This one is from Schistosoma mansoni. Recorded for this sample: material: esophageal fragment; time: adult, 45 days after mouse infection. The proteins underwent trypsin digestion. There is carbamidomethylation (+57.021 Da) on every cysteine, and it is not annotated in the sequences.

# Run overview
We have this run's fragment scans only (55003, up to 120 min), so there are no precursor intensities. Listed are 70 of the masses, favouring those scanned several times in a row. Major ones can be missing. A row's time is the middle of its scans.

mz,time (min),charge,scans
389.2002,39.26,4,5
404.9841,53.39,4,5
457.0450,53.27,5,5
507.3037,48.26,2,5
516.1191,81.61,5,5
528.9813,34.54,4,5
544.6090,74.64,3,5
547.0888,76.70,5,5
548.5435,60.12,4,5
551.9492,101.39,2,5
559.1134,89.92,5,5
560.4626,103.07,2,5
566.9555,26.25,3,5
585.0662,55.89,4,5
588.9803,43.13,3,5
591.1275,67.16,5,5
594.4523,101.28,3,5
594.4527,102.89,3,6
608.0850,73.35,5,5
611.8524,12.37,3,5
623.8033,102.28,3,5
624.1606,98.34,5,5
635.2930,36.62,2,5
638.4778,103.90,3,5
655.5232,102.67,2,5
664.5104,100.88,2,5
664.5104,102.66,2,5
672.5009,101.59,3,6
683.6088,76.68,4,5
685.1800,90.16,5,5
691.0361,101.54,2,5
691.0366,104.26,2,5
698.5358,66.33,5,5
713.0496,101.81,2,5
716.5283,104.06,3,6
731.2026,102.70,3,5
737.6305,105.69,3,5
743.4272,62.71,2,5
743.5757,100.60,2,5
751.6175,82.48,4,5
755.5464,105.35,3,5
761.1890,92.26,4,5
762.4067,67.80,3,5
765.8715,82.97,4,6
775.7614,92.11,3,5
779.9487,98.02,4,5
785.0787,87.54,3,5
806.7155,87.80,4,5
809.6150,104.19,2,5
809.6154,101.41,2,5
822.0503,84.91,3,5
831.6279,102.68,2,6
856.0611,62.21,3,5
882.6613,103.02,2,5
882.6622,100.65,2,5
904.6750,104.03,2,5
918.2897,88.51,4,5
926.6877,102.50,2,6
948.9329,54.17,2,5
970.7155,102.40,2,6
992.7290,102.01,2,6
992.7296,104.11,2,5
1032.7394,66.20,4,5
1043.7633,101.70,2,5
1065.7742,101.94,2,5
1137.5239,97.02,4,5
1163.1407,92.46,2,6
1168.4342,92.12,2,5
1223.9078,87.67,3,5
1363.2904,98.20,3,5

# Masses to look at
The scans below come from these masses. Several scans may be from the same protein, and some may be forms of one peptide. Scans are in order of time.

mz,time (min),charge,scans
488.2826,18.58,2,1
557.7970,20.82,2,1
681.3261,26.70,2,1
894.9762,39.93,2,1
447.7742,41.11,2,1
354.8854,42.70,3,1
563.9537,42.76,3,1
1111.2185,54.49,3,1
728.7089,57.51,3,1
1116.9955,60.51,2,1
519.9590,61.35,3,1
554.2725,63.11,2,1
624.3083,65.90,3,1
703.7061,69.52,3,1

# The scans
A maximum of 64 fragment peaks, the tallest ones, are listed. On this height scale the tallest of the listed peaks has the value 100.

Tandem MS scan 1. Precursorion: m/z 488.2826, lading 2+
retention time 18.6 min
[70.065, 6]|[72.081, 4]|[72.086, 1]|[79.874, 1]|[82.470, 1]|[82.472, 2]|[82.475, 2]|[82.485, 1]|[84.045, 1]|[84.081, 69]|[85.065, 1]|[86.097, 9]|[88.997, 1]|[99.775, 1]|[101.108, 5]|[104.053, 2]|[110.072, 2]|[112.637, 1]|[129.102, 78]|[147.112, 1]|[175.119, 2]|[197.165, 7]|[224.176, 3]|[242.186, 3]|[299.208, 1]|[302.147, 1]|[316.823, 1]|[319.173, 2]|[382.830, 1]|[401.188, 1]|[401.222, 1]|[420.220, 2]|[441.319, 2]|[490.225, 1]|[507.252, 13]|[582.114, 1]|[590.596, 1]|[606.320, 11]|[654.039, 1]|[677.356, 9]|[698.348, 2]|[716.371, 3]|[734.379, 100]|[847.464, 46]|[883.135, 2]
Rank 1: KLGAVSTSGR [secure]
Source protein: Fascin, putative (C4QKQ7)
Fragment annotation: imm(V) at 72.081, imm(K-NH3) at 84.081, imm(L/I) at 86.097, a1 at 101.108, y1 at 175.119, b2-H2O at 224.176, b2 at 242.186, b3 at 299.208, y3-NH3 at 302.147, y3 at 319.173, y4 at 420.220, y5-NH3 at 490.225, y5 at 507.252, y6 at 606.320, y7 at 677.356, y8-H2O at 716.371, y8 at 734.379, y9 at 847.464

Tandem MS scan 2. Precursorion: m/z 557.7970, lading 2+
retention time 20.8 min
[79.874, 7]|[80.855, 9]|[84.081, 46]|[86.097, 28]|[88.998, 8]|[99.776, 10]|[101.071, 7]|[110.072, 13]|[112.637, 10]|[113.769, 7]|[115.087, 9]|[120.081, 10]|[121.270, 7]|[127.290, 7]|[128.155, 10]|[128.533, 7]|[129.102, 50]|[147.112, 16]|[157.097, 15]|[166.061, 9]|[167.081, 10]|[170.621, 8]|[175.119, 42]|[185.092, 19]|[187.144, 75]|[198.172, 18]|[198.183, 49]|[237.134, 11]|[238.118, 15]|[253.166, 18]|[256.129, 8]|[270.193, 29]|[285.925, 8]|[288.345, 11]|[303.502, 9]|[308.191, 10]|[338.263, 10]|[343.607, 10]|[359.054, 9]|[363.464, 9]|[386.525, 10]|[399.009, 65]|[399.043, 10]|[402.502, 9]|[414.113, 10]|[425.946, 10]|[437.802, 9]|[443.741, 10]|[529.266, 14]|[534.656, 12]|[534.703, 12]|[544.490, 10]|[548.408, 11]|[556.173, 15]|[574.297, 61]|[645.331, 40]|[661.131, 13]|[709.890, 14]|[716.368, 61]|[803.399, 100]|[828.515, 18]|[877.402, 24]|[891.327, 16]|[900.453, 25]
Rank 1: TLPSAAGGQNAK [secure]
Source protein: Serine/arginine repetitive matrix protein 2 (A0A3Q0KQZ4)
Fragment annotation: imm(K-NH3) at 84.081, imm(L/I) at 86.097, imm(Q) at 101.071, y1-H2O at 129.102, y1 at 147.112, a2 at 187.144, internal PSA-H2O at 238.118, internal PSA at 256.129, y6 at 574.297, y7 at 645.331, y8 at 716.368, y9 at 803.399, y10 at 900.453

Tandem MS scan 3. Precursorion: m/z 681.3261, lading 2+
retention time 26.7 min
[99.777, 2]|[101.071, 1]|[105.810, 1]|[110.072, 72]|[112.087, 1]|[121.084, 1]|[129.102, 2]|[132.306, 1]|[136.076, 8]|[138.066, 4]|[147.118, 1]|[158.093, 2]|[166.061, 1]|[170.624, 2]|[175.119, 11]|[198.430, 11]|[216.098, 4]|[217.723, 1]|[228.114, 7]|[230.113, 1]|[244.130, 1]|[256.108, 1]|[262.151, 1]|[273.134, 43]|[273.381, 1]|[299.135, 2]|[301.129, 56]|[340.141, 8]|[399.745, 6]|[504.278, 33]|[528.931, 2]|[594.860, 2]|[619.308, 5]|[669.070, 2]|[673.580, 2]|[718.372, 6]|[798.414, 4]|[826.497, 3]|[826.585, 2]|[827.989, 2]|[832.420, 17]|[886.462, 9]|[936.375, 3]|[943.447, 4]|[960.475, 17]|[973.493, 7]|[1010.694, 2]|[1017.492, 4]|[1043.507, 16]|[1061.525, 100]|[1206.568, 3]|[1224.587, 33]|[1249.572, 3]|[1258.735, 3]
Rank 1: HYTQNVDSLER [secure]
Source protein: NAD-dependent protein deacetylase (Sirt2, T1VXA1)
Fragment annotation: imm(Q) at 101.071, imm(H) at 110.072, imm(R-NH3) at 112.087, imm(Y) at 136.076, y1-NH3 at 158.093, y1 at 175.119, internal TQ at 230.113, a2 at 273.134, b2 at 301.129, y4 at 504.278, y5 at 619.308, y6 at 718.372, y7 at 832.420, y8-NH3 at 943.447, y8 at 960.475, y9-H2O at 1043.507, y9 at 1061.525, y10-H2O at 1206.568, y10 at 1224.587

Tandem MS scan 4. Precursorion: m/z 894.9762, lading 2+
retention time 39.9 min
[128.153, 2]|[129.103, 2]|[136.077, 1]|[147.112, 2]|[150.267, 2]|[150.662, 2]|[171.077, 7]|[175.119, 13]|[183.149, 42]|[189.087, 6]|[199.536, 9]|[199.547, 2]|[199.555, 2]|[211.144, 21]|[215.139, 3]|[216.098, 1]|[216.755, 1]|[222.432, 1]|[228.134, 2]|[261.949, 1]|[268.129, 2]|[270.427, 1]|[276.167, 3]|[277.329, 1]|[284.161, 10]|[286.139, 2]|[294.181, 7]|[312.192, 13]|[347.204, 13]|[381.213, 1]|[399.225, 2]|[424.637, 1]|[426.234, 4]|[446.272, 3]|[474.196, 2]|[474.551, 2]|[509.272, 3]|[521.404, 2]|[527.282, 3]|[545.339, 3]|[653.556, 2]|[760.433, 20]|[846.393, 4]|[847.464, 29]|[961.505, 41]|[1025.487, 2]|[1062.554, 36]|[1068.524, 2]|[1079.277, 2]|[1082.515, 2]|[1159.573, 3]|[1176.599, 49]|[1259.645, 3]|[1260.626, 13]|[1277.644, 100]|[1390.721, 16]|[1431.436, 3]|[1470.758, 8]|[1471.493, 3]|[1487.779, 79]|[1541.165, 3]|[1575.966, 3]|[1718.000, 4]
Rank 1: TSIPITNTNSGGTVVATR [secure]
Source protein: Mitochondrial glutamate carrier 2 (G4VK90)
Fragment annotation: b2-H2O at 171.077, y1 at 175.119, internal IP-CO at 183.149, b2 at 189.087, internal IP at 211.144, internal IT at 215.139, internal TN at 216.098, y2 at 276.167, b3-H2O at 284.161, internal PIT-H2O at 294.181, internal PIT at 312.192, y3 at 347.204, b4-H2O at 381.213, b4 at 399.225, internal PITN at 426.234, y4 at 446.272, internal PITNT at 527.282, y5 at 545.339, y8 at 760.433, y9 at 847.464, y10 at 961.505, y11 at 1062.554, b11-H2O at 1068.524, y12-NH3 at 1159.573, y12 at 1176.599, y13-H2O at 1259.645, y13-NH3 at 1260.626, y13 at 1277.644, y14 at 1390.721, y15-NH3 at 1470.758, y15 at 1487.779

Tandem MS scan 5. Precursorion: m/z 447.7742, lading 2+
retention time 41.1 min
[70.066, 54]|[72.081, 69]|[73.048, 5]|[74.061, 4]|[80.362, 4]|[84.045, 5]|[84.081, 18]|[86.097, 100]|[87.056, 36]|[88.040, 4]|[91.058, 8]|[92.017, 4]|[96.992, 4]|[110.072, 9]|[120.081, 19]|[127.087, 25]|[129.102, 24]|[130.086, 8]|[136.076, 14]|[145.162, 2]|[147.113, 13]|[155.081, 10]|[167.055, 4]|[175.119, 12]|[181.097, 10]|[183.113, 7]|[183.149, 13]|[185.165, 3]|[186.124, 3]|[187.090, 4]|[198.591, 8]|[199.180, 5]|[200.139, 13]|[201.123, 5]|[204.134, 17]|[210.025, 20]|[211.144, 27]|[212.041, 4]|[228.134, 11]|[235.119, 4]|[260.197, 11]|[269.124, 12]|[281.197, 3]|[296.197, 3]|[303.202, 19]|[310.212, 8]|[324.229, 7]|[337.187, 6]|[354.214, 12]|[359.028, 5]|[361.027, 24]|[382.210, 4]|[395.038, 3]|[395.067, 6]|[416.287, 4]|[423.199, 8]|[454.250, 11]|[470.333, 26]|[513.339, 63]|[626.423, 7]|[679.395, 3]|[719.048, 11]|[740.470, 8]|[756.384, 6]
Rank 1: GPNIPLVGK [secure]
Source protein: Fascin, putative (C4QKQ7)
Fragment annotation: imm(P) at 70.066, imm(V) at 72.081, imm(K-NH3) at 84.081, imm(L/I) at 86.097, imm(N) at 87.056, a2 at 127.087, y1-H2O at 129.102, y1-NH3 at 130.086, y1 at 147.113, b2 at 155.081, internal IP-CO at 183.149, y2-H2O at 186.124, internal NI-CO at 200.139, y2 at 204.134, internal IP at 211.144, internal NI at 228.134, b3 at 269.124, y3 at 303.202, internal PLV at 310.212, internal IPL at 324.229, a4 at 354.214, b4 at 382.210, y4 at 416.287, y5 at 513.339, y6 at 626.423, y7 at 740.470

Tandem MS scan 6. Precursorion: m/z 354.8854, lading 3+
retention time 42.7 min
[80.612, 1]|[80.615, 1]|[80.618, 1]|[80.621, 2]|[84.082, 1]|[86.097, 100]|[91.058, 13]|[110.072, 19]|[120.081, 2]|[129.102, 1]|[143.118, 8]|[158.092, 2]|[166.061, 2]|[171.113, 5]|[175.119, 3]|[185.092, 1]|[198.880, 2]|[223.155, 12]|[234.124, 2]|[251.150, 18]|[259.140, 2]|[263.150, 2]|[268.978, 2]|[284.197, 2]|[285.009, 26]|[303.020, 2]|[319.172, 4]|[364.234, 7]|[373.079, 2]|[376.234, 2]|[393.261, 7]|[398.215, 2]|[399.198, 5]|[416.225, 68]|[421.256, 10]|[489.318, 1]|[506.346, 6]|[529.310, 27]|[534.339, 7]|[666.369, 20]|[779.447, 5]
Rank 1: IGILHIPSGR [secure]
Source protein: Fascin, putative (C4QKQ7)
Fragment annotation: imm(L/I) at 86.097, imm(H) at 110.072, a2 at 143.118, y1-NH3 at 158.092, b2 at 171.113, y1 at 175.119, internal PS at 185.092, internal LH-CO at 223.155, internal LH at 251.150, b3 at 284.197, y3 at 319.172, internal ILH at 364.234, y4-H2O at 398.215, y4-NH3 at 399.198, y4 at 416.225, internal GILH at 421.256, a5 at 506.346, y5 at 529.310, b5 at 534.339, y6 at 666.369, y7 at 779.447

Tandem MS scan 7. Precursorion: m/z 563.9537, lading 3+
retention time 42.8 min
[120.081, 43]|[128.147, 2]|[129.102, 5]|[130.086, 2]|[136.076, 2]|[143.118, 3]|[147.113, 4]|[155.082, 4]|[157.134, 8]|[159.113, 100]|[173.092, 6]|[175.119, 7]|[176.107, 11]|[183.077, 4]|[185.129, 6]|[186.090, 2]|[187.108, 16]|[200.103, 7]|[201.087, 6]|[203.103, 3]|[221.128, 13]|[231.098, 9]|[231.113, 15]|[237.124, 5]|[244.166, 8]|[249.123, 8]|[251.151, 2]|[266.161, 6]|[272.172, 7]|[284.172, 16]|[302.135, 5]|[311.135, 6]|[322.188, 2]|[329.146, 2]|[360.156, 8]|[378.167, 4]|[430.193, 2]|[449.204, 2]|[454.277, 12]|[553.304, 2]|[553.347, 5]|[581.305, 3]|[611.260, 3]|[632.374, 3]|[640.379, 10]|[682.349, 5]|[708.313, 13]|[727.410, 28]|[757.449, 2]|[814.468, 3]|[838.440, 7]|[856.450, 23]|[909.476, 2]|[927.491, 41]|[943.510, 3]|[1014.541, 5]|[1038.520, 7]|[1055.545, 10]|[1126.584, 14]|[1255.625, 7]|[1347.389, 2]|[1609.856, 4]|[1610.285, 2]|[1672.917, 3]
Rank 1: SVFTEAQAESSVGLHK [secure]
Source protein: Putative sorting and assembly machinery (Sam50) protein (A0A3Q0KSI1)
Fragment annotation: imm(F) at 120.081, y1-H2O at 129.102, y1-NH3 at 130.086, y1 at 147.113, a2 at 159.113, internal EA-CO at 173.092, internal EA-H2O at 183.077, b2 at 187.108, internal AQ at 200.103, internal EA at 201.087, internal TE-CO at 203.103, internal FT-CO at 221.128, internal TE at 231.098, internal FT-H2O at 231.113, internal FT at 249.123, internal LH at 251.151, y2-H2O at 266.161, y2 at 284.172, internal TEA at 302.135, internal EAQ-H2O at 311.135, internal EAQ at 329.146, internal FTE-H2O at 360.156, internal FTE at 378.167, internal TEAQ at 430.193, internal FTEA at 449.204, y4 at 454.277, y5 at 553.347, y6 at 640.379, y7 at 727.410, y8-H2O at 838.440, y8 at 856.450, y9-H2O at 909.476, y9 at 927.491, y10-NH3 at 1038.520, y10 at 1055.545, y11 at 1126.584, y12 at 1255.625

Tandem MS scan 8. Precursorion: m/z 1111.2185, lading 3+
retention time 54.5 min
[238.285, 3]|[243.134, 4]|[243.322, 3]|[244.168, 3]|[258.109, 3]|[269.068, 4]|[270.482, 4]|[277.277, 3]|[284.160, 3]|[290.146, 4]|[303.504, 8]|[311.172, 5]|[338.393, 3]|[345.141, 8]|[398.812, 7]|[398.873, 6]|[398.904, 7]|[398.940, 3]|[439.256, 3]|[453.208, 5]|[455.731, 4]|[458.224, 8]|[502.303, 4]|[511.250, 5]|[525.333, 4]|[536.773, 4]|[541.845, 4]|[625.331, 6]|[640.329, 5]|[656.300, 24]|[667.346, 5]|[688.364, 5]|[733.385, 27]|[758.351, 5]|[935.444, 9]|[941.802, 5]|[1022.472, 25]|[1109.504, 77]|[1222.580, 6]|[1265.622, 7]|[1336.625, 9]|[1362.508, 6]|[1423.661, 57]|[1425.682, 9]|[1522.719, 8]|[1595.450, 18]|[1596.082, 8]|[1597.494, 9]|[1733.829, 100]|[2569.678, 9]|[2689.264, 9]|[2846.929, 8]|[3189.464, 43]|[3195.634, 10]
Rank 1: ISQEIASITPGSQTGQPNVSNISSSDSGSLVDR [probable]
Source protein: Putative sorting and assembly machinery (Sam50) protein (A0A3Q0KSI1)
Fragment annotation: internal EI at 243.134, internal QE at 258.109, y2 at 290.146, b3-H2O at 311.172, internal SQE at 345.141, b4 at 458.224, y4 at 502.303, internal PNVSNI at 625.331, y7 at 733.385, y9 at 935.444, y10 at 1022.472, y11 at 1109.504, y12 at 1222.580, y13 at 1336.625, y14 at 1423.661, y15 at 1522.719, y17 at 1733.829

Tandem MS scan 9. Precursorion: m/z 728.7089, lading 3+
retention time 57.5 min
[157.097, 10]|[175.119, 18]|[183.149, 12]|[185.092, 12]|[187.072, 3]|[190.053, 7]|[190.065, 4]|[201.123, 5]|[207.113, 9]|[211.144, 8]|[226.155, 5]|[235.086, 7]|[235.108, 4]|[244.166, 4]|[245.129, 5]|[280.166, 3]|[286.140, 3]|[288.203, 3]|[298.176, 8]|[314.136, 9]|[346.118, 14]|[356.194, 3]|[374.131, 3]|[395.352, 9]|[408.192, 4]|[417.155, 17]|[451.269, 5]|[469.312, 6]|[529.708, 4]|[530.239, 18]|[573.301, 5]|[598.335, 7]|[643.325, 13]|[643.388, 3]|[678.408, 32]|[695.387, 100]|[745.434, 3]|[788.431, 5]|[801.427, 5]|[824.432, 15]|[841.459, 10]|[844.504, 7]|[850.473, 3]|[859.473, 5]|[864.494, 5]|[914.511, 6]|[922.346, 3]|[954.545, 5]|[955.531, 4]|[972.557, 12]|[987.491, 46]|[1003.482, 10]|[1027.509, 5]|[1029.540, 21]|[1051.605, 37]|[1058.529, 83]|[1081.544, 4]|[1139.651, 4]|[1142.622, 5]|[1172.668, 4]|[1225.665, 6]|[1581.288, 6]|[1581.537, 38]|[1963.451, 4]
Rank 1: GKQNILDSNGVAYEPFYIR [secure]
Source protein: Fascin, putative (C4QKQ7)
Fragment annotation: y1 at 175.119, y2 at 288.203, internal QNI at 356.194, internal DSNG at 374.131, internal PFY at 408.192, y3 at 451.269, y4 at 598.335, y5 at 695.387, y6 at 824.432, y7 at 987.491, b10 at 1027.509, y8 at 1058.529

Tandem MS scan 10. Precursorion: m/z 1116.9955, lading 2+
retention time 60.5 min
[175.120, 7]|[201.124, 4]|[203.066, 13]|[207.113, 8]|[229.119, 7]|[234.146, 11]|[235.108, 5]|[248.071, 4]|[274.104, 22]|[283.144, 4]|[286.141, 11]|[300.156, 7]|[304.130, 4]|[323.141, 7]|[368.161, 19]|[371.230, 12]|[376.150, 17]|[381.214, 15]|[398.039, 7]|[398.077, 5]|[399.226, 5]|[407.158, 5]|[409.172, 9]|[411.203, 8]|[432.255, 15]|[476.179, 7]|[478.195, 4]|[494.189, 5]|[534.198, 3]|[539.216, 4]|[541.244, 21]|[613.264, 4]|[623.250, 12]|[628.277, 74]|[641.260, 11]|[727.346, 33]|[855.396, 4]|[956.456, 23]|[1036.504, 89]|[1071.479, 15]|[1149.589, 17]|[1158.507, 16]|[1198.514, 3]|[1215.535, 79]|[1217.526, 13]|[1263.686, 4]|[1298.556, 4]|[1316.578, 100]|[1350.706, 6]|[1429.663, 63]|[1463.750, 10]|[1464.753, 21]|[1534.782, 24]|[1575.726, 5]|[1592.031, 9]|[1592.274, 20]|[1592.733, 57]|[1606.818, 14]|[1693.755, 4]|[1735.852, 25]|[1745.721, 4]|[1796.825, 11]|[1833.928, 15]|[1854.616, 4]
Rank 1: SDAYGFYLTGSDTQVSCFSK [secure]
Source protein: Fascin, putative (C4QKQ7)
Fragment annotation: b2 at 203.066, internal AY-CO at 207.113, y2 at 234.146, internal AY at 235.108, internal SC at 248.071, b3 at 274.104, internal YGF at 368.161, y3 at 381.214, internal DAYG at 407.158, b5-H2O at 476.179, b5 at 494.189, y4 at 541.244, a6 at 613.264, b6-H2O at 623.250, y5 at 628.277, b6 at 641.260, y6 at 727.346, y7 at 855.396, y8 at 956.456, y9 at 1071.479, y10 at 1158.507, y11-NH3 at 1198.514, y11 at 1215.535, y12 at 1316.578, y13 at 1429.663, y14 at 1592.733, y16 at 1796.825

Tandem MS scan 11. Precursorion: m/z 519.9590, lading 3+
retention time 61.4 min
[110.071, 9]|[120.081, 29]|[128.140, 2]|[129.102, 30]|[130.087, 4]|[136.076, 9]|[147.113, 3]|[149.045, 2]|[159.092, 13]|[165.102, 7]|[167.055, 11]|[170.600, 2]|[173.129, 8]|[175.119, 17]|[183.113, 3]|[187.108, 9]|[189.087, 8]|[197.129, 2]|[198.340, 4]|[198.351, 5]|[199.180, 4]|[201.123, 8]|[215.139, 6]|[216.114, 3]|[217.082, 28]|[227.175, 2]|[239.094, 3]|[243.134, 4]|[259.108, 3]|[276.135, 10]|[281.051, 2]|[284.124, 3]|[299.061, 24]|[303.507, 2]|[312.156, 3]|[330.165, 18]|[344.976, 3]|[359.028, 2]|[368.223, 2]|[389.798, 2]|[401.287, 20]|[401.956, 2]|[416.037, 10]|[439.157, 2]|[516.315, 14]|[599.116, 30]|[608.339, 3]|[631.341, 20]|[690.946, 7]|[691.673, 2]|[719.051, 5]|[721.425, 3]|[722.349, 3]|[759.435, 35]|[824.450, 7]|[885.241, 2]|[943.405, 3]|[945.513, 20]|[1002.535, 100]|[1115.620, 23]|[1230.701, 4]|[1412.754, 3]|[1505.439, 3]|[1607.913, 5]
Rank 1: ISELLGWKDDLLR [secure]
Source protein: NAD-dependent protein deacetylase (Sirt2, T1VXA1)
Fragment annotation: imm(W) at 159.092, a2 at 173.129, y1 at 175.119, b2-H2O at 183.113, internal SE-CO at 189.087, internal LL-CO at 199.180, b2 at 201.123, internal EL-CO at 215.139, internal SE at 217.082, internal LL at 227.175, internal EL at 243.134, b3-H2O at 312.156, b3 at 330.165, y3 at 401.287, y4 at 516.315, y5 at 631.341, y6 at 759.435, y7 at 945.513, y8 at 1002.535, y9 at 1115.620

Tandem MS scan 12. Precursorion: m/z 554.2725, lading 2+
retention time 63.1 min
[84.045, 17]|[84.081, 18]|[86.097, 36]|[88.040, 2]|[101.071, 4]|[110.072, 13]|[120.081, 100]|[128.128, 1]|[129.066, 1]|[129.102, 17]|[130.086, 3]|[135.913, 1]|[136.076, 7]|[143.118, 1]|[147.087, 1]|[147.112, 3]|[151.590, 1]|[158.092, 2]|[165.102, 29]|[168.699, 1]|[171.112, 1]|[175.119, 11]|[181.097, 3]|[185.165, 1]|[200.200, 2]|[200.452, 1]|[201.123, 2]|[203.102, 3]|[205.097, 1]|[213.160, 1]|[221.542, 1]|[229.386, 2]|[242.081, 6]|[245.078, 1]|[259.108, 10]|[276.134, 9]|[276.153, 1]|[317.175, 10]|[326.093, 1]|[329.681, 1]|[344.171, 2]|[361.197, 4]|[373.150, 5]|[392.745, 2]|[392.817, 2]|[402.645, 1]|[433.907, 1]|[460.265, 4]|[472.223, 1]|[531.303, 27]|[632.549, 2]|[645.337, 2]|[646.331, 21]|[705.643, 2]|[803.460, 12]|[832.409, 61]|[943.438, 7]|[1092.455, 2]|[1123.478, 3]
Rank 1: FQWDAVWR [secure]
Source protein: Putative sorting and assembly machinery (Sam50) protein (A0A3Q0KSI1)
Fragment annotation: imm(Q-NH3) at 84.045, imm(D) at 88.040, imm(Q) at 101.071, imm(F) at 120.081, internal AV-CO at 143.118, y1-NH3 at 158.092, internal AV at 171.112, y1 at 175.119, b2-NH3 at 259.108, b2 at 276.134, y2-NH3 at 344.171, y2 at 361.197, internal WDA at 373.150, y3 at 460.265, y7-NH3²⁺ at 472.223, y4 at 531.303, y5 at 646.331, y6 at 832.409, y7-NH3 at 943.438

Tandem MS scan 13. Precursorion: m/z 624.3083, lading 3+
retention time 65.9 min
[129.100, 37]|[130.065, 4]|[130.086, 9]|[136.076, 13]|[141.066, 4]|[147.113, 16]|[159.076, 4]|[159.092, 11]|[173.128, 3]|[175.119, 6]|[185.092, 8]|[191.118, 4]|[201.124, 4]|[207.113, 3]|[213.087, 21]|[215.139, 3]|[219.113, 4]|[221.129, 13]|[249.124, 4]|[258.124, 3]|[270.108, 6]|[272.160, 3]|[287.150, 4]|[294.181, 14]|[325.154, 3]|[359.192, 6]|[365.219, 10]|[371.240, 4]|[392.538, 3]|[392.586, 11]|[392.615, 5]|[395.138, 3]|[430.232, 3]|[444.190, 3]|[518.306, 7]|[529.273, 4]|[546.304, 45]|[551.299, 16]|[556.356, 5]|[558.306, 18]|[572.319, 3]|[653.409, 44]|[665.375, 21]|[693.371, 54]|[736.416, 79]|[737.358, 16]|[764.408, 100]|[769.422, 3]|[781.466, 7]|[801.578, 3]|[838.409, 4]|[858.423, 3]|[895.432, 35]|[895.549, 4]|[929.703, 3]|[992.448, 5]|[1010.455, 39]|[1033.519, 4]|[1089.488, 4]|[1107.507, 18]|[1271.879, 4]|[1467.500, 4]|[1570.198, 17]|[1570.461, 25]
Rank 1: FRLEFAPDGTGEWAFK [secure]
Source protein: Fascin, putative (C4QKQ7)
Fragment annotation: y1-NH3 at 130.086, internal GT-H2O at 141.066, y1 at 147.113, internal GT at 159.076, imm(W) at 159.092, internal PD-CO at 185.092, internal FA-CO at 191.118, internal PD at 213.087, internal FA at 219.113, internal WA at 258.124, internal PDG at 270.108, b2-NH3 at 287.150, y2 at 294.181, y3 at 365.219, internal GEWA at 444.190, a4 at 518.306, b4-NH3 at 529.273, b4 at 546.304, y4 at 551.299, a5 at 665.375, b5 at 693.371, a6 at 736.416, y6 at 737.358, b6 at 764.408, y7 at 838.409, y8 at 895.432, y9-H2O at 992.448, y9 at 1010.455, b9 at 1033.519, y10-H2O at 1089.488, y10 at 1107.507

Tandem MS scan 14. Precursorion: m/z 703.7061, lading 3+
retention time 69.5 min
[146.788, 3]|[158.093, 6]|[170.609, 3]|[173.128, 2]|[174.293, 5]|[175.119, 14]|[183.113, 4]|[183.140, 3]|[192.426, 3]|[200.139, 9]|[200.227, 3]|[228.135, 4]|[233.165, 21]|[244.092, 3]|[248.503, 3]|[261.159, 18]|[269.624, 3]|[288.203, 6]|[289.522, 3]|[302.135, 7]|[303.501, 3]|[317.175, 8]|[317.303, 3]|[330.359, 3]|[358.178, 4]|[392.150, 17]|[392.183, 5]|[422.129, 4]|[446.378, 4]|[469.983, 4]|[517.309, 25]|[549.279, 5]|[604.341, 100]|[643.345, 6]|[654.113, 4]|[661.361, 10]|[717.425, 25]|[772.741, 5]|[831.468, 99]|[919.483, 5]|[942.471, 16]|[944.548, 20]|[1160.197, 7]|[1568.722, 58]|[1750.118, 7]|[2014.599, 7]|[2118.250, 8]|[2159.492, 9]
Rank 1: FLTAEVFNNEINISGTALR [secure]
Source protein: Fascin, putative (C4QKQ7)
Fragment annotation: y1-NH3 at 158.093, y1 at 175.119, internal IN-CO at 200.139, internal IN at 228.135, a2 at 233.165, internal NE at 244.092, b2 at 261.159, y2 at 288.203, internal TAE at 302.135, y5 at 517.309, y6 at 604.341, b6-H2O at 643.345, b6 at 661.361, y7 at 717.425, y8 at 831.468, y9 at 944.548

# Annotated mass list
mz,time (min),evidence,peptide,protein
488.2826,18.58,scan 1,KLGAVSTSGR,"Fascin, putative (C4QKQ7)"
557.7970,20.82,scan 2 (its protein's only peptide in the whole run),TLPSAAGGQNAK,Serine/arginine repetitive matrix protein 2 (A0A3Q0KQZ4) (rests on one peptide)
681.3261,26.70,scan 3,HYTQNVDSLER,Sirt2
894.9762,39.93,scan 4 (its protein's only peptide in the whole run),TSIPITNTNSGGTVVATR,Mitochondrial glutamate carrier 2 (G4VK90) (rests on one peptide)
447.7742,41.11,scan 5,GPNIPLVGK,"Fascin, putative (C4QKQ7)"
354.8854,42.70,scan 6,IGILHIPSGR,"Fascin, putative (C4QKQ7)"
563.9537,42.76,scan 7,SVFTEAQAESSVGLHK,Putative sorting and assembly machinery (Sam50) protein (A0A3Q0KSI1)
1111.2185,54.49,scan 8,ISQEIASITPGSQTGQPNVSNISSSDSGSLVDR,Putative sorting and assembly machinery (Sam50) protein (A0A3Q0KSI1)
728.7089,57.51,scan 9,GKQNILDSNGVAYEPFYIR,"Fascin, putative (C4QKQ7)"
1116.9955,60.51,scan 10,SDAYGFYLTGSDTQVSCFSK,"Fascin, putative (C4QKQ7)"
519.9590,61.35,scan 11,ISELLGWKDDLLR,Sirt2
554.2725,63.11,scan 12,FQWDAVWR,Putative sorting and assembly machinery (Sam50) protein (A0A3Q0KSI1)
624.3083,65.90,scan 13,FRLEFAPDGTGEWAFK,"Fascin, putative (C4QKQ7)"
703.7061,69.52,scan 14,FLTAEVFNNEINISGTALR,"Fascin, putative (C4QKQ7)"

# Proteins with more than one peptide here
- Scans 1, 5, 6, 9, 10, 13 and 14: 7 peptides of Fascin, putative (C4QKQ7). These scans cover residues 16-44, 91-126, 191-199, 445-454 and 492-510 of its 618 residues.
- Scans 3 and 11: 2 peptides of NAD-dependent protein deacetylase (Sirt2, T1VXA1). These scans cover residues 127-137 and 300-312 of its 337 residues.
- Scans 7, 8 and 12: 3 peptides of Putative sorting and assembly machinery (Sam50) protein (A0A3Q0KSI1). These scans cover residues 180-203 and 251-283 of its 507 residues.